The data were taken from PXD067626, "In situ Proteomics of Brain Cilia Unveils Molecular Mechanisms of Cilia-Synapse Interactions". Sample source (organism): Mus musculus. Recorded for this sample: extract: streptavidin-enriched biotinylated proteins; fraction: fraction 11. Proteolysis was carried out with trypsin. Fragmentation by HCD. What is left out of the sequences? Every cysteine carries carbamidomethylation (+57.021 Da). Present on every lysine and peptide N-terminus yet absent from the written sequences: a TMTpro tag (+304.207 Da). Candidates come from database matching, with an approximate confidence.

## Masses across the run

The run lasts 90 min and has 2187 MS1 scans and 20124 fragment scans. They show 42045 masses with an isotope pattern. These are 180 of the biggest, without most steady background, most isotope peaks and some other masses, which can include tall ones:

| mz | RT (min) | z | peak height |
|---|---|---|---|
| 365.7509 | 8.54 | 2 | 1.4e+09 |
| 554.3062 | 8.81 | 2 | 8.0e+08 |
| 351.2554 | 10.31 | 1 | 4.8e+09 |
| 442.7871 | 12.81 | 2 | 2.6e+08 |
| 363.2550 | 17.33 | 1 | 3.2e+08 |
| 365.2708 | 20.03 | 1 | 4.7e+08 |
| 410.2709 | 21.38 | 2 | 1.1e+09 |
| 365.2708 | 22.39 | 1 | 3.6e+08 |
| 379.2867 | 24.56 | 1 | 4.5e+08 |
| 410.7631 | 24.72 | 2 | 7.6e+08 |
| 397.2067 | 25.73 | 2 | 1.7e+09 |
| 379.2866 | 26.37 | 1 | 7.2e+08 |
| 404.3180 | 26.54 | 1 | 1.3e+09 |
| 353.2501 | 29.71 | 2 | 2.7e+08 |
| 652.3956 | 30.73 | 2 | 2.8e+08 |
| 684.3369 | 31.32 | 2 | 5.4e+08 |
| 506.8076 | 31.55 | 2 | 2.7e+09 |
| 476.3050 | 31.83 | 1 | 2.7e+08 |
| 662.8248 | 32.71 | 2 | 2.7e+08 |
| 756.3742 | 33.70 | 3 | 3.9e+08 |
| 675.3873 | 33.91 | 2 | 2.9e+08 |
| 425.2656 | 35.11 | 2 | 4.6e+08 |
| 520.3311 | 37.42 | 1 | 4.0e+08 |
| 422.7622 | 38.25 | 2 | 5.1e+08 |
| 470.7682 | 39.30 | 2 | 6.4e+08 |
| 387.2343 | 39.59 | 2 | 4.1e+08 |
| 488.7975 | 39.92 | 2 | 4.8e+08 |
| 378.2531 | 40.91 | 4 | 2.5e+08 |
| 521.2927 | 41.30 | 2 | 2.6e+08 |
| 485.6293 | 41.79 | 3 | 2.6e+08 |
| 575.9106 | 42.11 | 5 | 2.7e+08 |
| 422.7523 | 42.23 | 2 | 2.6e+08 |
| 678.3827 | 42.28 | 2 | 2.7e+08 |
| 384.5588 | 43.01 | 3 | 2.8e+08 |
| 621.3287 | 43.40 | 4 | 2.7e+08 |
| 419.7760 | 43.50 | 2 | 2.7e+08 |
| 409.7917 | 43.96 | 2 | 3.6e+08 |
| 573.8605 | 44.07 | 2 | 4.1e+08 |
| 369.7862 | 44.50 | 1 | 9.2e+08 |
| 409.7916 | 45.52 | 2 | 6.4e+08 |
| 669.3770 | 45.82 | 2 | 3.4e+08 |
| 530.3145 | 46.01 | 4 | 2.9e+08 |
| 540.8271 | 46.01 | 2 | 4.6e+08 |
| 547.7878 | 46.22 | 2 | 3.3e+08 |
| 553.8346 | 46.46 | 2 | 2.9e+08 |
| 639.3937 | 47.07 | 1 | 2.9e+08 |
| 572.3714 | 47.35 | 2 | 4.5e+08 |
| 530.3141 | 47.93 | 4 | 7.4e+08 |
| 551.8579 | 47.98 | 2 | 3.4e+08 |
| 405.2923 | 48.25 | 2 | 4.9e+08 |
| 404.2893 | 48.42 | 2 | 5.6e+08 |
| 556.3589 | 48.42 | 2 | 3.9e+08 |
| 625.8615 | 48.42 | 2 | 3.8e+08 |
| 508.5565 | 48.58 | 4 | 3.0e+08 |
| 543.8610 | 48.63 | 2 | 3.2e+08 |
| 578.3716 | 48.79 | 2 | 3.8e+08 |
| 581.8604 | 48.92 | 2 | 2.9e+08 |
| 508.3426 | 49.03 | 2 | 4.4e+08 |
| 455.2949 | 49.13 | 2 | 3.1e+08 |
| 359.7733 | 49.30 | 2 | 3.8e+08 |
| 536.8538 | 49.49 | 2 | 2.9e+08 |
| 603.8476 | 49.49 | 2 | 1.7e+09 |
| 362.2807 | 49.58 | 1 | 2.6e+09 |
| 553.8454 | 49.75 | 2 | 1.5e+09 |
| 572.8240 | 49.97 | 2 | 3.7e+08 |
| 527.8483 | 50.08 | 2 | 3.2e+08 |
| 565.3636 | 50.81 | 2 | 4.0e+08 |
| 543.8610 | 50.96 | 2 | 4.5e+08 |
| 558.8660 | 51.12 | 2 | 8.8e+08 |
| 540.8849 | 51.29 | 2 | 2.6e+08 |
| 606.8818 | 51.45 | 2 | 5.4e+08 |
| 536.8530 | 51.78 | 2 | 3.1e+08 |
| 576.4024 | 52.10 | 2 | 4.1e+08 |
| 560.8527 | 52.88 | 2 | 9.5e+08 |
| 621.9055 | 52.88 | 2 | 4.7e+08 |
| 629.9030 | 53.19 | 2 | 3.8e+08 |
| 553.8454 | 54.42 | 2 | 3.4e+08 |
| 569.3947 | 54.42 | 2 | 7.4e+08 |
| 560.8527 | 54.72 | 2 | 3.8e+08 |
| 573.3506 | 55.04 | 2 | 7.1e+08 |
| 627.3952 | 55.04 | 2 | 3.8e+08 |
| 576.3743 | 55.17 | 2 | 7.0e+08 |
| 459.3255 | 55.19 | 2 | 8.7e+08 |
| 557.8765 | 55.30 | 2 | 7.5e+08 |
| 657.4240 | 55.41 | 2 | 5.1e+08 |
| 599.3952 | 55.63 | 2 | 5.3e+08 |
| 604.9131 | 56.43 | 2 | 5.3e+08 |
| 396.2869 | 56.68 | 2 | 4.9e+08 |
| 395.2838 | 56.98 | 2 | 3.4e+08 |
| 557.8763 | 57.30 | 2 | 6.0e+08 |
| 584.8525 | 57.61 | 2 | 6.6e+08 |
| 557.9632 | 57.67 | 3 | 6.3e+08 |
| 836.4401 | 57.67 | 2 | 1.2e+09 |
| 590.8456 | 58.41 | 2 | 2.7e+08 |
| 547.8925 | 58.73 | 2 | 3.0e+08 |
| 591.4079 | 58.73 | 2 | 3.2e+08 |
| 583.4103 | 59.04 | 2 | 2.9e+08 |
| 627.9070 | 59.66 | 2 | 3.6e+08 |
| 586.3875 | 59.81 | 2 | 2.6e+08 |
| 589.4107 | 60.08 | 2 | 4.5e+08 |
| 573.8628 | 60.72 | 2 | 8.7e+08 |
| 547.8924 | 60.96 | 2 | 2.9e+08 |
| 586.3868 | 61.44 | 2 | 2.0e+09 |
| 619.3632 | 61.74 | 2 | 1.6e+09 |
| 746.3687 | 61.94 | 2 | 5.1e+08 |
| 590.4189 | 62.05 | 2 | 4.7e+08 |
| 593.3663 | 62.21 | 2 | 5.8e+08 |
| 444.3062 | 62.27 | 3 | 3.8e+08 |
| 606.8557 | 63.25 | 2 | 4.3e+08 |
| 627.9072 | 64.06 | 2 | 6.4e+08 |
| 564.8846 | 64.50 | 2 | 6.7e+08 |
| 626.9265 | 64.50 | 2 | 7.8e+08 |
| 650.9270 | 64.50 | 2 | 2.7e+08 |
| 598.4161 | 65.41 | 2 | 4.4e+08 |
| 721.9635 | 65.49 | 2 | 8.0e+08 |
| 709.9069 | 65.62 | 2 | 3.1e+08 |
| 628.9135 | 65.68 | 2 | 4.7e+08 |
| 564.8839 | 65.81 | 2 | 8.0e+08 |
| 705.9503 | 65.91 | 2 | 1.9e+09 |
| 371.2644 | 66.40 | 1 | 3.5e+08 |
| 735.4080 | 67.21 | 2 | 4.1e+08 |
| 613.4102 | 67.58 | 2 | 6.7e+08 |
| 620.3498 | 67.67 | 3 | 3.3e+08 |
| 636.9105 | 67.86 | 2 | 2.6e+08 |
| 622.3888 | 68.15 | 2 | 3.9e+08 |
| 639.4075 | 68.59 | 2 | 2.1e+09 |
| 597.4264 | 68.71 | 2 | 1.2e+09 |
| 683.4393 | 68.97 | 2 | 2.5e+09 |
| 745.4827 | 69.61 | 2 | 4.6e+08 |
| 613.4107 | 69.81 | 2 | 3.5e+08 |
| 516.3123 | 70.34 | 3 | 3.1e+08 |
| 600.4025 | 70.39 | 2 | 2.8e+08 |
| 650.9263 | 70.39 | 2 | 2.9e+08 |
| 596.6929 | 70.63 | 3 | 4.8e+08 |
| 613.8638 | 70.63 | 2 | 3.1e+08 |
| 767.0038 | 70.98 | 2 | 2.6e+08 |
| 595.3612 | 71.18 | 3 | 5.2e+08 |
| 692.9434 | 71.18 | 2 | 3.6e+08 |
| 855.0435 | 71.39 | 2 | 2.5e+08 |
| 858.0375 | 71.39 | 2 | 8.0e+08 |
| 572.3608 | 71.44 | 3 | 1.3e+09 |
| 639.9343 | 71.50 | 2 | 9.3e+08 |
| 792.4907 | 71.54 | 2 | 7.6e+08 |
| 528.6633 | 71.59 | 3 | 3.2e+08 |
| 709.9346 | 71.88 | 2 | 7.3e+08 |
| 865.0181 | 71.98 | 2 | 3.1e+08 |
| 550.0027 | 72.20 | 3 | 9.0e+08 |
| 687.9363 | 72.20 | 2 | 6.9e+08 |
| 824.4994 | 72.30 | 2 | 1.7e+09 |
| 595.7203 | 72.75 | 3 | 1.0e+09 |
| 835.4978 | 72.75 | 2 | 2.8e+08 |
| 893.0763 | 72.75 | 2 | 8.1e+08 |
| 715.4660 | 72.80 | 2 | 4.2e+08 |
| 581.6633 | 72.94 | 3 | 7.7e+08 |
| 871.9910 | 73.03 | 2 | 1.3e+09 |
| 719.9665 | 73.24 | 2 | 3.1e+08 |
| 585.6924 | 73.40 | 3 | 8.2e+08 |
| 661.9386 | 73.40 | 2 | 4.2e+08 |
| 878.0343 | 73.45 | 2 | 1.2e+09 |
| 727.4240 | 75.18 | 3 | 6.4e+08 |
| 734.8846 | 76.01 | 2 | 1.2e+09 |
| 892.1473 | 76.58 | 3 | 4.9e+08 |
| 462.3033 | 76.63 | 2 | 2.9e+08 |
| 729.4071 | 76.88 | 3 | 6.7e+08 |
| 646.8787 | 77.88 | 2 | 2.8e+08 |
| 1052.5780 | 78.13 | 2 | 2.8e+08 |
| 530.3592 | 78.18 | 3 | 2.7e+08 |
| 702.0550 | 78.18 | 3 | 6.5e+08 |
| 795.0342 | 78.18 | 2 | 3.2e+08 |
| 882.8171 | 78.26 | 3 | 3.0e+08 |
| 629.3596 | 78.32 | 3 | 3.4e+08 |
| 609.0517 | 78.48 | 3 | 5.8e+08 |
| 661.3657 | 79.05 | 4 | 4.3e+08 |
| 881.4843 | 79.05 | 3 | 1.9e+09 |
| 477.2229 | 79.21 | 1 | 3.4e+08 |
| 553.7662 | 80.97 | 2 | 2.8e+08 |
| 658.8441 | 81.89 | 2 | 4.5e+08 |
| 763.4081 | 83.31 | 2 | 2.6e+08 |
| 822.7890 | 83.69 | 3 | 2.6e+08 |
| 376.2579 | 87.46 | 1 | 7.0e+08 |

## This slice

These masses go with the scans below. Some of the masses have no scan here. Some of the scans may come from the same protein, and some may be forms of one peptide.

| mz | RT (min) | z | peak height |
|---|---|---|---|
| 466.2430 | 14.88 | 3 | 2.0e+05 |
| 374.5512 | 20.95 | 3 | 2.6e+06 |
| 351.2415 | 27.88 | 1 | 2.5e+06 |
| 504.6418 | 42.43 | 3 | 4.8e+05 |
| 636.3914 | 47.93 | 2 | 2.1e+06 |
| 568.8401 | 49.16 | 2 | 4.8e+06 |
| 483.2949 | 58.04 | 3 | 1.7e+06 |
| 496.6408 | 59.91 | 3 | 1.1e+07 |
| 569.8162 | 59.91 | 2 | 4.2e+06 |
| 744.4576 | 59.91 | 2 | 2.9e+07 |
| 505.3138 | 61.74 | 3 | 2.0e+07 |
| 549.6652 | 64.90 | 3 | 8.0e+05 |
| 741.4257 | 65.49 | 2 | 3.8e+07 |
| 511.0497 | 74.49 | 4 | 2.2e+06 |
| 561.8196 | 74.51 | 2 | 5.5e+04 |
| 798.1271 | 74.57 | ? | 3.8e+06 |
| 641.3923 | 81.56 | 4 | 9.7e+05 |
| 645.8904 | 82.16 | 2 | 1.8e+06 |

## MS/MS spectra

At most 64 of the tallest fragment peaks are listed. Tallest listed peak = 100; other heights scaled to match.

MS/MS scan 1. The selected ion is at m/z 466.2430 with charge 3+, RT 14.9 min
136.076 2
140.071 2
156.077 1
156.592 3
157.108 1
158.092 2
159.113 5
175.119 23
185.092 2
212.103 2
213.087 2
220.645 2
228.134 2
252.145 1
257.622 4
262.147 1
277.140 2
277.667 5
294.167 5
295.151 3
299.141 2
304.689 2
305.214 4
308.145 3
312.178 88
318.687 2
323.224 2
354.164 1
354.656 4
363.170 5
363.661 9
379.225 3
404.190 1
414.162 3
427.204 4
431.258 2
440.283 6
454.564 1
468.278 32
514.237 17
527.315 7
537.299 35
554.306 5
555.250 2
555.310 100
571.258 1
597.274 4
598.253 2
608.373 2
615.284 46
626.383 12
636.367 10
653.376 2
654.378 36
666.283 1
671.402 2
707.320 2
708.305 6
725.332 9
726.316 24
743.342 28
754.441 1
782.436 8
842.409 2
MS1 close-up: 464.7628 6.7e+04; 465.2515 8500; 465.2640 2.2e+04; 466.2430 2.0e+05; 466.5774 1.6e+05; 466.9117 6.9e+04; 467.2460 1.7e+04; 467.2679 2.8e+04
What each peak is: imm Y at 136.076, y2 2+ at 156.592, y1-H2O at 157.108, y1-NH3 at 158.092, y1 at 175.119, int. VQ at 228.134, y4 2+ at 257.622, y2-H2O at 294.167, y2-NH3 at 295.151, y5-H2O 2+ at 299.141, whole tag at 305.214, y5 2+ at 308.145, y2 at 312.178, y6-H2O 2+ at 363.170, y6-NH3 2+ at 363.661, y3 at 427.204, a1 at 440.283, b1 at 468.278, y4 at 514.237, a2 at 527.315, b2-H2O at 537.299, b2 at 555.310, y5-H2O at 597.274, y5-NH3 at 598.253, y5 at 615.284, a3 at 626.383, b3-H2O at 636.367, b3 at 654.378, y6-H2O at 725.332, y6-NH3 at 726.316, y6 at 743.342, a4 at 754.441, b4 at 782.436, y7 at 842.409
ID: YSVQTSDHR - firm, 99%
Source protein: Fascin (Fscn1, Q61553)

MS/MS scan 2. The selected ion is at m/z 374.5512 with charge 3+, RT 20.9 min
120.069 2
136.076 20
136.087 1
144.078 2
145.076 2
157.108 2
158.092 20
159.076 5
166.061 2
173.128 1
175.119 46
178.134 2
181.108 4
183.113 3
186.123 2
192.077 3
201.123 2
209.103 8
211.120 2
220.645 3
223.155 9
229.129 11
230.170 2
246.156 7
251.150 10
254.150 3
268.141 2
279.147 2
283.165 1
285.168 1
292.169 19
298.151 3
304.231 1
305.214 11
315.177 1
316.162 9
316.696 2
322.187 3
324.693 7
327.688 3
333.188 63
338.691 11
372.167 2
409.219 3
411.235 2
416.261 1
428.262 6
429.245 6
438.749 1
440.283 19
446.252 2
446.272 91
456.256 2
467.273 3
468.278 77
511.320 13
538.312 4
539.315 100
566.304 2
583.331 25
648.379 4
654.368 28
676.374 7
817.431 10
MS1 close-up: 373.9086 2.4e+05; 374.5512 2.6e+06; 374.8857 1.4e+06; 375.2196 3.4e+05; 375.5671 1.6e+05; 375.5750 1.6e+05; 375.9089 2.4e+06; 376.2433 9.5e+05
What each peak is: imm Y at 136.076, y1-H2O at 157.108, y1-NH3 at 158.092, int. SA at 159.076, int. LS-CO at 173.128, y1 at 175.119, int. AH-CO at 181.108, int. LS-H2O at 183.113, int. LS at 201.123, int. AH at 209.103, int. HL-CO at 223.155, y2-NH3 at 229.129, y2 at 246.156, int. HL at 251.150, y5-H2O 2+ at 283.165, y5 2+ at 292.169, whole tag at 305.214, y3-H2O at 315.177, y3-NH3 at 316.162, int. AHL at 322.187, y6 2+ at 327.688, y3 at 333.188, b3 2+ at 338.691, int. AHLS at 409.219, y4-H2O at 428.262, y4-NH3 at 429.245, b5 2+ at 438.749, a1 at 440.283, y4 at 446.272, b1 at 468.278, a2 at 511.320, b2 at 539.315, y5-NH3 at 566.304, y5 at 583.331, a3 at 648.379, y6 at 654.368, b3 at 676.374
ID: YAHLSAR - firm, 99%
Source protein: Fascin (Fscn1, Q61553)

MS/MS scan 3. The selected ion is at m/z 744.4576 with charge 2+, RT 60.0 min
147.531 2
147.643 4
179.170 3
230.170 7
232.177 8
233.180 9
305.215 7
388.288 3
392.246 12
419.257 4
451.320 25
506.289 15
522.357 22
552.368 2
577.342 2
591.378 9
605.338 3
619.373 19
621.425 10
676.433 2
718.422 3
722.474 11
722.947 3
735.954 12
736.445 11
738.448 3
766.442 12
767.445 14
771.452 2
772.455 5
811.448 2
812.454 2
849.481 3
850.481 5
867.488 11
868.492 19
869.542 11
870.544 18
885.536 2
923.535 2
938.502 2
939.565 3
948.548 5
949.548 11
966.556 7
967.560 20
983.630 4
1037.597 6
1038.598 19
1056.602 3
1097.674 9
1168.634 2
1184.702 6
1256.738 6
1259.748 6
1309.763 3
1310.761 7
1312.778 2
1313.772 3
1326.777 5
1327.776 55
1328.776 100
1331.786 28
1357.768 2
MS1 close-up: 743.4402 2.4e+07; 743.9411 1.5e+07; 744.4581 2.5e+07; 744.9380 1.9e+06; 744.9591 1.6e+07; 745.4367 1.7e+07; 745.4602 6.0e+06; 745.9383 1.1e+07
What each peak is: whole tag at 305.215, b1 at 392.246, y1 at 451.320, b2 at 506.289, y2 at 522.357, a3 at 591.378, b3 at 619.373, y3 at 621.425, y4 at 722.474, a4 at 738.448, b4 at 766.442, b5-H2O at 849.481, b5 at 867.488, y5 at 869.542, b6-H2O at 948.548, b6 at 966.556, b7 at 1037.597
ID: SNIFTVAK - firm, 99%
Source protein: AP-1 complex subunit beta-1 (Ap1b1, O35643)

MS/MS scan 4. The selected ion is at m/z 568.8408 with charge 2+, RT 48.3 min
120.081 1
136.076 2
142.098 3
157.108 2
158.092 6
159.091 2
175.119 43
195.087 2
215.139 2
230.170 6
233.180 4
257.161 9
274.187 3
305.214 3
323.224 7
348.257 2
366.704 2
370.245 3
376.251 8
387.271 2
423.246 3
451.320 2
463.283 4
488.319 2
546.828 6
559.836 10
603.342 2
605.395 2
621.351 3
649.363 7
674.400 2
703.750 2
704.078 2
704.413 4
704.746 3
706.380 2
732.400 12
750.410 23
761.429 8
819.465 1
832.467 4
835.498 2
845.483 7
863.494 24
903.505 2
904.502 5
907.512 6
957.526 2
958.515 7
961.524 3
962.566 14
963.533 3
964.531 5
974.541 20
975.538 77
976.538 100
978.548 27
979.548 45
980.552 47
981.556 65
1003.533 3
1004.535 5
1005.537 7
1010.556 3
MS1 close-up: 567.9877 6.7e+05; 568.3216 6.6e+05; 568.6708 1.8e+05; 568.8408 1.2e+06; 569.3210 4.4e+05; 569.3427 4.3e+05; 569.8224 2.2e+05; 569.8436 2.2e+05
What each peak is: y1-H2O at 157.108, y1-NH3 at 158.092, imm W at 159.091, y1 at 175.119, y2-NH3 at 257.161, y2 at 274.187, whole tag at 305.214, a1 at 348.257, y3-NH3 at 370.245, b1 at 376.251, y3 at 387.271, b2 at 463.283, y4 at 488.319, prec-H2O 2+ at 559.836, b3 at 649.363, y5 at 674.400, b4-H2O at 732.400, b4 at 750.410, y6 at 761.429, a5 at 835.498, b5-H2O at 845.483, b5 at 863.494, b6 at 962.566
ID: ASWTLVR - firm, 99%
Source protein: BCAS3 microtubule associated cell migration factor (Bcas3, Q8CCN5)

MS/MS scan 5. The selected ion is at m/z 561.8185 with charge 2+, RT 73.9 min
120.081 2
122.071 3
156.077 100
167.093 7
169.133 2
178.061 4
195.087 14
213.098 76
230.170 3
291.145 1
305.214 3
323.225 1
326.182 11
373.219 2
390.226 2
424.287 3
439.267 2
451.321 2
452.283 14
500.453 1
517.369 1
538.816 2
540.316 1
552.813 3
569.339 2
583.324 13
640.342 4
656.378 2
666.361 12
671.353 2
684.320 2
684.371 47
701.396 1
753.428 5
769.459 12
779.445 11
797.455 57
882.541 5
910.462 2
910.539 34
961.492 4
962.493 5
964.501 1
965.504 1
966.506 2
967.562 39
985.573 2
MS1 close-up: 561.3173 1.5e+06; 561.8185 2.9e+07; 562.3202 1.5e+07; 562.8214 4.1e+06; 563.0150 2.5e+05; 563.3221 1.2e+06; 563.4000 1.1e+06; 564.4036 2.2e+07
What each peak is: imm F at 120.081, y1 at 156.077, y2-H2O at 195.087, y2 at 213.098, whole tag at 305.214, y3 at 326.182, a1 at 424.287, y4 at 439.267, b1 at 452.283, y5 at 540.316, prec-H2O 2+ at 552.813, b2 at 583.324, a3 at 656.378, b3-H2O at 666.361, y6 at 671.353, b3 at 684.371, a4 at 769.459, b4-H2O at 779.445, b4 at 797.455, a5 at 882.541, b5 at 910.539, b6 at 967.562
ID: FMTLLGH - firm, 99%
Source protein: 2-oxoglutarate dehydrogenase-like, mitochondrial (Ogdhl, E9Q7L0)

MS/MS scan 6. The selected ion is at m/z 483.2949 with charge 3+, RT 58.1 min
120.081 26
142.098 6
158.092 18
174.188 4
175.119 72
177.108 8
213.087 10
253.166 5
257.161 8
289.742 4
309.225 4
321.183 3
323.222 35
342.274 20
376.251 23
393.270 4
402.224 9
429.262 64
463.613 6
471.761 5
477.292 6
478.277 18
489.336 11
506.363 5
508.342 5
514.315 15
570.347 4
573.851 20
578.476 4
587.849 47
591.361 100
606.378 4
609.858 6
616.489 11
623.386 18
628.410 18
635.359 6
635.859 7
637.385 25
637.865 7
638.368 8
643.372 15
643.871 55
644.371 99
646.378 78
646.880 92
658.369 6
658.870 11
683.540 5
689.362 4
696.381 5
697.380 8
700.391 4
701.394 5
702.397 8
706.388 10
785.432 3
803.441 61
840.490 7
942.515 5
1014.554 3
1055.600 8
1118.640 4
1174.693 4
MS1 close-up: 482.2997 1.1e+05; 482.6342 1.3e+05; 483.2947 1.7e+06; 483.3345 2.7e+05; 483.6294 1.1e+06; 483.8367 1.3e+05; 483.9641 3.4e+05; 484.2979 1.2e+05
What each peak is: imm F at 120.081, y1-NH3 at 158.092, y1 at 175.119, int. PD at 213.087, y2-NH3 at 257.161, b3 2+ at 323.222, b1 at 376.251, y7 2+ at 402.224, b5 2+ at 429.262, y8-NH3 2+ at 471.761, prec-H2O 3+ at 477.292, y4 at 478.277, b2 at 489.336, b7 2+ at 514.315, b8 2+ at 587.849, y5 at 591.361, b3-NH3 at 628.410, b9 2+ at 637.385, y6-NH3 at 689.362, y6 at 706.388, y7-H2O at 785.432, y7 at 803.441, b5-NH3 at 840.490, y8-NH3 at 942.515, y9-NH3 at 1055.600, b8 at 1174.693
ID: ALRPDLGFVR - firm, 99%
Source protein: Plasmolipin (Pllp, Q9DCU2)

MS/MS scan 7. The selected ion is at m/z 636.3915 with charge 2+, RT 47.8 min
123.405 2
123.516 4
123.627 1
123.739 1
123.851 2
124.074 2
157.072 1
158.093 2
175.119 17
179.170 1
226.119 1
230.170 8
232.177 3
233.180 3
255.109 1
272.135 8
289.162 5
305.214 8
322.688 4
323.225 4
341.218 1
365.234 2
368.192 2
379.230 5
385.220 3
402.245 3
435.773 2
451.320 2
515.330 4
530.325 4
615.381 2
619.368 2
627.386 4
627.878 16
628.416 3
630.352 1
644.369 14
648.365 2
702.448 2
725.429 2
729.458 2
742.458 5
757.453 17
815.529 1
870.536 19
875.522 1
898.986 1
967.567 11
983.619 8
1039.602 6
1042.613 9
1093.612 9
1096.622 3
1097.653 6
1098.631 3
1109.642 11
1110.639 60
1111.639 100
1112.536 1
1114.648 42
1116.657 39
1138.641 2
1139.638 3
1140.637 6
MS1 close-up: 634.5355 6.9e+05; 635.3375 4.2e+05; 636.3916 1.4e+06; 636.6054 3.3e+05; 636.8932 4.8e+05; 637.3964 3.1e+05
What each peak is: y1-NH3 at 158.093, y1 at 175.119, y2-NH3 at 272.135, y2 at 289.162, whole tag at 305.214, int. NLL at 341.218, y3-NH3 at 385.220, y3 at 402.245, y4 at 515.330, b2 at 530.325, prec-H2O 2+ at 627.386, prec-NH3 2+ at 627.878, y5 at 628.416, b3 at 644.369, y6-NH3 at 725.429, a4 at 729.458, y6 at 742.458, b4 at 757.453, b5 at 870.536, b6 at 983.619, b7 at 1097.653
ID: PQNLLINR - firm, 99%
Source protein: Cyclin-dependent kinase 5 (Cdk5, P49615)

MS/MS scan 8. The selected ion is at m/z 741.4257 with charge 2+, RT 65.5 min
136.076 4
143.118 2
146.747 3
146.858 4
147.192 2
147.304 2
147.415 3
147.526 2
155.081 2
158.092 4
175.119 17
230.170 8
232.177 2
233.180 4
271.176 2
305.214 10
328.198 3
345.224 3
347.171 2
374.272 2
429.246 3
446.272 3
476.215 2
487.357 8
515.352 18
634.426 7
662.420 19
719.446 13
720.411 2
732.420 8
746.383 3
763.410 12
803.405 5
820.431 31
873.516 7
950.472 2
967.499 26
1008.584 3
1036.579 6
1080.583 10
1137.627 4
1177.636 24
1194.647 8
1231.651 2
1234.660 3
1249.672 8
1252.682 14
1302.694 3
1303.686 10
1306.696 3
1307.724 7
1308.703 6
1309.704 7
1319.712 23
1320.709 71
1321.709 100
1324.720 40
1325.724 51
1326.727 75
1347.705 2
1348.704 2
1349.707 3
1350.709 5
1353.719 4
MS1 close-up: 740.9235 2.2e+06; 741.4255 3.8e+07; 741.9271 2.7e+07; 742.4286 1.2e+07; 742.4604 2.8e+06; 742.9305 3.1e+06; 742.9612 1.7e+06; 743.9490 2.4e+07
What each peak is: imm Y at 136.076, y1-NH3 at 158.092, y1 at 175.119, y2-NH3 at 271.176, whole tag at 305.214, y3-NH3 at 328.198, y3 at 345.224, a1 at 374.272, y4-NH3 at 429.246, y4 at 446.272, int. PGYTG at 476.215, a2 at 487.357, b2 at 515.352, a3 at 634.426, b3 at 662.420, b4 at 719.446, prec-H2O 2+ at 732.420, y7-NH3 at 746.383, y7 at 763.410, y8-NH3 at 803.405, y8 at 820.431, b6 at 873.516, y9-NH3 at 950.472, y9 at 967.499, a7 at 1008.584, b7 at 1036.579, y10 at 1080.583, b8 at 1137.627, b9 at 1194.647, b10 at 1307.724
ID: PLFGPGYTGIR - firm, 99%
Source protein: Ubiquitin carboxyl-terminal hydrolase 5 (Usp5, P56399)

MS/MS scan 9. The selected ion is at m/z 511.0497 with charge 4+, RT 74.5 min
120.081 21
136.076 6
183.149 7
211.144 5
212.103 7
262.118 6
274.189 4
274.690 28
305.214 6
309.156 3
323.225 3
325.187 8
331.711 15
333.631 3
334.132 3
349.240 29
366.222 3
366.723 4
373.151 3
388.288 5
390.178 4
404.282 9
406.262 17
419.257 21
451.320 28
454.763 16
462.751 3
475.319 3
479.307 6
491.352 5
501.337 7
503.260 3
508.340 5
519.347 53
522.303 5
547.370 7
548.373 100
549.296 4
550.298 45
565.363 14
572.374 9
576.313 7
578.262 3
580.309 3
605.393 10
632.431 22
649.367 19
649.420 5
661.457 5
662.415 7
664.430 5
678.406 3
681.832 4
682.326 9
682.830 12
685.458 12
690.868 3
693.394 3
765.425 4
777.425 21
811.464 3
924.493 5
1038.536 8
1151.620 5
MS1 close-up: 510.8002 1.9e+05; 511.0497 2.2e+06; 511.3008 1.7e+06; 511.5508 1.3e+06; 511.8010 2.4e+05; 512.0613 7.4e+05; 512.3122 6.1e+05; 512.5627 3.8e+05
What each peak is: imm F at 120.081, int. LP-CO at 183.149, int. LP at 211.144, int. FN at 262.118, y2 2+ at 274.690, whole tag at 305.214, int. QFN at 390.178, b1 at 419.257, y1 at 451.320, int. QFNL at 503.260, a2 at 522.303, y2 at 548.373, b2 at 550.298, b3 at 649.367, y3 at 661.457, b4 at 777.425, b5 at 924.493, b6 at 1038.536, b7 at 1151.620
ID: NMVQFNLQTLPK - firm, 99%
Source protein: Eukaryotic translation initiation factor 3 subunit D (Eif3d, O70194)

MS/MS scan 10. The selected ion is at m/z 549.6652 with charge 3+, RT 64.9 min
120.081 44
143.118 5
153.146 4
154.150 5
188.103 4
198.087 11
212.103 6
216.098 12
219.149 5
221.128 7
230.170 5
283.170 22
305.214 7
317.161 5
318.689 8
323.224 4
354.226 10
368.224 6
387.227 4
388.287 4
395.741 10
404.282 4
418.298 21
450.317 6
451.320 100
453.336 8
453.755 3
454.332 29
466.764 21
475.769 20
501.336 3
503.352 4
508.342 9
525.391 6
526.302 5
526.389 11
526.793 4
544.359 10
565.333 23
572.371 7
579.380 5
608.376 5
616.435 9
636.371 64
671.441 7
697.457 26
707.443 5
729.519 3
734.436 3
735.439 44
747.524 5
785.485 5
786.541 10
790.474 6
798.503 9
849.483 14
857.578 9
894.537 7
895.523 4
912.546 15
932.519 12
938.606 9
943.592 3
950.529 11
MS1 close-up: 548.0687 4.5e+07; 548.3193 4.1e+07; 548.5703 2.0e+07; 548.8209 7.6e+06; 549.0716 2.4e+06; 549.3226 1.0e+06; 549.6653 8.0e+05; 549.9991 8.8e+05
What each peak is: imm F at 120.081, int. NT-CO at 188.103, int. NT-H2O at 198.087, int. NT at 216.098, whole tag at 305.214, b1 at 418.298, y1 at 451.320, b2-CH4SO at 501.336, b2 at 565.333, b3-CH4SO at 572.371, a3 at 608.376, b3 at 636.371, b4-CH4SO at 671.441, y3 at 697.457, a4 at 707.443, b4 at 735.439, b5-CH4SO at 785.485, y4 at 798.503, b5 at 849.483, y5-H2O at 894.537, y5-NH3 at 895.523, y5 at 912.546, b6-H2O at 932.519, b6 at 950.529
ID: IM(+15.99)AVNTFVK - firm, 99%
Source protein: AP-1 complex subunit beta-1 (Ap1b1, O35643)

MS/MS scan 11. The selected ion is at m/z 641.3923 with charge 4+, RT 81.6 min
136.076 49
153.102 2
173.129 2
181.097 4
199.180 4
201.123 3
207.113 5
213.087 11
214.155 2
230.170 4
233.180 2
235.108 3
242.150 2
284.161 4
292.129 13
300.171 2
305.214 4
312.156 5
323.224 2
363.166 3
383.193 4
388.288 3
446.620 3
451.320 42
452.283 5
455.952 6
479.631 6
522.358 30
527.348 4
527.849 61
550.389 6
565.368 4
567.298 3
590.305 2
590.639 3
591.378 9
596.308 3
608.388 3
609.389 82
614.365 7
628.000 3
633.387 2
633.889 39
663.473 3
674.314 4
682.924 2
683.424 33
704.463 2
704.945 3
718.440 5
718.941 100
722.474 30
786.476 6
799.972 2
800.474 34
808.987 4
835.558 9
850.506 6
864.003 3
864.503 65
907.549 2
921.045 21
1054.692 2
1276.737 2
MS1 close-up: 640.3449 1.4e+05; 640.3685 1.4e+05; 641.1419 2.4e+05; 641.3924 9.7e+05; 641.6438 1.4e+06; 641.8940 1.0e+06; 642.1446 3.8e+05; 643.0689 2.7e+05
What each peak is: imm Y at 136.076, int. IS-CO at 173.129, int. IS at 201.123, int. AY-CO at 207.113, int. PD at 213.087, int. QL-CO at 214.155, int. AY at 235.108, int. QL at 242.150, int. YQ at 292.129, whole tag at 305.214, int. PDV at 312.156, int. AYQ at 363.166, int. PDVA at 383.193, y1 at 451.320, b1 at 452.283, y2 at 522.358, b4 2+ at 527.849, b2 at 565.368, y3-H2O at 591.378, y3 at 609.389, b6 2+ at 633.889, int. PDVAYQ at 674.314, b7 2+ at 683.424, y4-H2O at 704.463, b8 2+ at 718.941, y4 at 722.474, b9 2+ at 800.474, y5 at 835.558, b10 2+ at 864.503, b11 2+ at 921.045, b4 at 1054.692
ID: FIGKPDVAYQLISAK - firm, 99%
Source protein: Synaptosomal-associated protein 47 (Snap47, Q8R570)

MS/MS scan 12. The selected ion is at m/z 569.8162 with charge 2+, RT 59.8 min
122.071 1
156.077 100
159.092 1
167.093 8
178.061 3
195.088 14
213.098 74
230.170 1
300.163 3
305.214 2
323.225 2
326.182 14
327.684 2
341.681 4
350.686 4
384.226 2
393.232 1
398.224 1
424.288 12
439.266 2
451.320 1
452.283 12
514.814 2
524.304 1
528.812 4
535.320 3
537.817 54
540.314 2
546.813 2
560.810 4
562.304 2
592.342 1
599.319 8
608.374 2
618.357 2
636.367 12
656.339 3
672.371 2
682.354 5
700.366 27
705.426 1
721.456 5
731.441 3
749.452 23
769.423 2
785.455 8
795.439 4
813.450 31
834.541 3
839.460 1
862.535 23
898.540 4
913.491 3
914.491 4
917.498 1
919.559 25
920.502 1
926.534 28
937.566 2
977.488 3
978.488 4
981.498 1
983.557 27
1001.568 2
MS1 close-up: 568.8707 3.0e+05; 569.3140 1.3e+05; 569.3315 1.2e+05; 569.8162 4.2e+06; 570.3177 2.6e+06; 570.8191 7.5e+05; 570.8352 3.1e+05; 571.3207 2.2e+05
Compared with scan 5, the neutral mass is about 16.00 Da heavier. Shared peaks include scan 5's b1, y1, y2, y3, y4 and y5. Moved by the same mass: scan 5's b2 to 599.319, b3 to 700.366, b4 to 813.450, b5 to 926.534, b6 to 983.557.
What each peak is: y1 at 156.077, y2-H2O at 195.088, y2 at 213.098, whole tag at 305.214, y3 at 326.182, a1 at 424.288, y4 at 439.266, b1 at 452.283, b2-CH4SO at 535.320, prec-CH4SO 2+ at 537.817, y5 at 540.314, prec-H2O 2+ at 560.810, b2 at 599.319, b3-CH4SO at 636.367, a3 at 672.371, b3-H2O at 682.354, b3 at 700.366, b4-CH4SO at 749.452, a4 at 785.455, b4-H2O at 795.439, b4 at 813.450, b5-CH4SO at 862.535, a5 at 898.540, b6-CH4SO at 919.559, b5 at 926.534, b6 at 983.557
ID: FM(+15.99)TLLGH - firm, 99%
Source protein: 2-oxoglutarate dehydrogenase-like, mitochondrial (Ogdhl, E9Q7L0)

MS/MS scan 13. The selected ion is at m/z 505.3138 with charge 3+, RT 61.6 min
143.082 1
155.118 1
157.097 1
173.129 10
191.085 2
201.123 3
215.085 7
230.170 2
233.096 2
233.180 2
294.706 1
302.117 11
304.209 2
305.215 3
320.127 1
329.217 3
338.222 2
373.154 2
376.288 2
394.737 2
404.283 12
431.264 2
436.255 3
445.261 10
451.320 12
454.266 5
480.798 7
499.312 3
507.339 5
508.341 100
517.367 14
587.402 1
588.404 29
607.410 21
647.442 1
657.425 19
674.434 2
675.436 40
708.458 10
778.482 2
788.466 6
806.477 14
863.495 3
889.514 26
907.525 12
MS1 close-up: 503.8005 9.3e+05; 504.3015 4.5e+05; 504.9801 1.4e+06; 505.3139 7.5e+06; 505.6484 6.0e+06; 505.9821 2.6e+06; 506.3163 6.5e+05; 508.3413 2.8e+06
What each peak is: int. VG at 157.097, int. TV-CO at 173.129, int. TV at 201.123, int. MT-H2O at 215.085, int. MT at 233.096, int. SMT-H2O at 302.117, y3 2+ at 304.209, whole tag at 305.215, int. SMT at 320.127, a1 at 376.288, b1 at 404.283, y1 at 451.320, prec-H2O 3+ at 499.312, y2 at 508.341, b2 at 517.367, b3 at 588.404, y3 at 607.410, a4 at 647.442, b4-H2O at 657.425, b4 at 675.436, y4 at 708.458, a5 at 778.482, b5-H2O at 788.466, b5 at 806.477, b6-H2O at 889.514, b6 at 907.525
ID: VIASMTVGK - firm, 99%
Source protein: AP-1 complex subunit beta-1 (Ap1b1, O35643)

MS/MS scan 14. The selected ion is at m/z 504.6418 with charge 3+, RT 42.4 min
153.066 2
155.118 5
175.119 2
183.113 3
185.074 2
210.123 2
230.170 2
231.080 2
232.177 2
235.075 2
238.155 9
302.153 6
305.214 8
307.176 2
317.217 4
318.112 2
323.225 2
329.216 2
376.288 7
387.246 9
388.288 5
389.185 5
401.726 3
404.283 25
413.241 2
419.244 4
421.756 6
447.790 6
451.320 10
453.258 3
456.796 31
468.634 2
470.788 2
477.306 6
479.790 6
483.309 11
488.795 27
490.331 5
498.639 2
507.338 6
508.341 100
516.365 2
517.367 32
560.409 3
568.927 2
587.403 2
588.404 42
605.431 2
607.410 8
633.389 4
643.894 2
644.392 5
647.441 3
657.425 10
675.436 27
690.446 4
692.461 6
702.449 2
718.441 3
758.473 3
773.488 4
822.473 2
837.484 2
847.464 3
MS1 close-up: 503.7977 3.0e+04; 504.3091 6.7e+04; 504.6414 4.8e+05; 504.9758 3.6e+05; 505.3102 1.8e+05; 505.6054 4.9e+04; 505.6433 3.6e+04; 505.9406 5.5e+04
Against scan 13, the neutral mass is about 2.02 Da lighter. Shared peaks include scan 13's b1, b2, b3, b4, y1, y2 and y3.
What each peak is: int. T(-18.01)V-CO at 155.118, int. T(-18.01)V at 183.113, int. M(+15.99)T(-18.01) at 231.080, int. SM(+15.99) at 235.075, whole tag at 305.214, int. SM(+15.99)T(-18.01) at 318.112, a1 at 376.288, y5-CH4SO 2+ at 387.246, b1 at 404.283, y5 2+ at 419.244, y1 at 451.320, prec-CH4SO 3+ at 483.309, y2-H2O at 490.331, prec-H2O 3+ at 498.639, y2 at 508.341, b2 at 517.367, a3 at 560.409, b3 at 588.404, y3 at 607.410, a4 at 647.441, b4-H2O at 657.425, b4 at 675.436, y4 at 690.446, b5-CH4SO at 758.473, y5-CH4SO at 773.488, b5 at 822.473, y5 at 837.484
ID: VIASM(+15.99)T(-18.01)VGK - good, 90%
Source protein: AP-1 complex subunit beta-1 (Ap1b1, O35643)

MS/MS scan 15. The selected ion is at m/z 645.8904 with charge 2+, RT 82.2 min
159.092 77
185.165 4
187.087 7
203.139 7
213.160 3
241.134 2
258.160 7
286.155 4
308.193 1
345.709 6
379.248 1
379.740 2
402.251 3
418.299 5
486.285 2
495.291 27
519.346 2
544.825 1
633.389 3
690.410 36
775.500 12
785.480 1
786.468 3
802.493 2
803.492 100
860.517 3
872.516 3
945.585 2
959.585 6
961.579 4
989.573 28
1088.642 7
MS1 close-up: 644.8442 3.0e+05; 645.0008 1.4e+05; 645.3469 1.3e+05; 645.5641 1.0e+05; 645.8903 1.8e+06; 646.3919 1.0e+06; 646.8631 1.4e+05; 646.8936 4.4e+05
What each peak is: imm W at 159.092, int. VL-CO at 185.165, y2 at 203.139, int. VL at 213.160, int. WV-CO at 258.160, int. WV at 286.155, b1 at 418.299, b2 at 519.346, b3 at 633.389, b4 at 690.410, a5 at 775.500, b5-H2O at 785.480, b5-NH3 at 786.468, b5 at 803.492, a6 at 961.579, b6 at 989.573, b7 at 1088.642
ID: LTNGIWVLA - firm, 99%
Source protein: AP-1 complex subunit beta-1 (Ap1b1, O35643)

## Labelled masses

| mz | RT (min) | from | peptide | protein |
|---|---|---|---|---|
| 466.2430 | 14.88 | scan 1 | YSVQTSDHR | Fscn1 |
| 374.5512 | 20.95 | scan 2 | YAHLSAR | Fscn1 |
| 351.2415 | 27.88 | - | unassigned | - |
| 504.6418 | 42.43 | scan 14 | VIASM(+15.99)T(-18.01)VGK | Ap1b1 |
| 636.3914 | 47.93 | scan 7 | PQNLLINR | Cdk5 |
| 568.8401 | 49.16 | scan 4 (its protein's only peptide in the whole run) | ASWTLVR | Bcas3 (rests on one peptide) |
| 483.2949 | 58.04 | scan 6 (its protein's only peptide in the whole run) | ALRPDLGFVR | Pllp (rests on one peptide) |
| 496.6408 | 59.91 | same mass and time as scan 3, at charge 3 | SNIFTVAK | Ap1b1 |
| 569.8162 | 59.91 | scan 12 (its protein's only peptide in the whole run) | FM(+15.99)TLLGH | Ogdhl (rests on one peptide) |
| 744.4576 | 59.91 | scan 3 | SNIFTVAK | Ap1b1 |
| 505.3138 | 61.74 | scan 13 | VIASMTVGK | Ap1b1 |
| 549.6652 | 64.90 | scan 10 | IM(+15.99)AVNTFVK | Ap1b1 |
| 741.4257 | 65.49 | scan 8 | PLFGPGYTGIR | Usp5 |
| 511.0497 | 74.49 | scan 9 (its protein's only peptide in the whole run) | NMVQFNLQTLPK | Eif3d (rests on one peptide) |
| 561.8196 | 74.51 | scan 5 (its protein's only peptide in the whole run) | FMTLLGH | Ogdhl (rests on one peptide) |
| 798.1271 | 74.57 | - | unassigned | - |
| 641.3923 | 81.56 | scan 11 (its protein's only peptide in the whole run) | FIGKPDVAYQLISAK | Snap47 (rests on one peptide) |
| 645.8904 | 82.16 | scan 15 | LTNGIWVLA | Ap1b1 |

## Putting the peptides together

- Scans 1 and 2: 2 peptides of Fascin (Fscn1, Q61553). These scans cover residues 152-158 and 186-194 of its 493 residues.
- Scans 3, 10, 13, 14 and 15: 4 peptides of AP-1 complex subunit beta-1 (Ap1b1, O35643). These scans cover residues 37-45, 85-93, 877-884 and 899-907 of its 943 residues.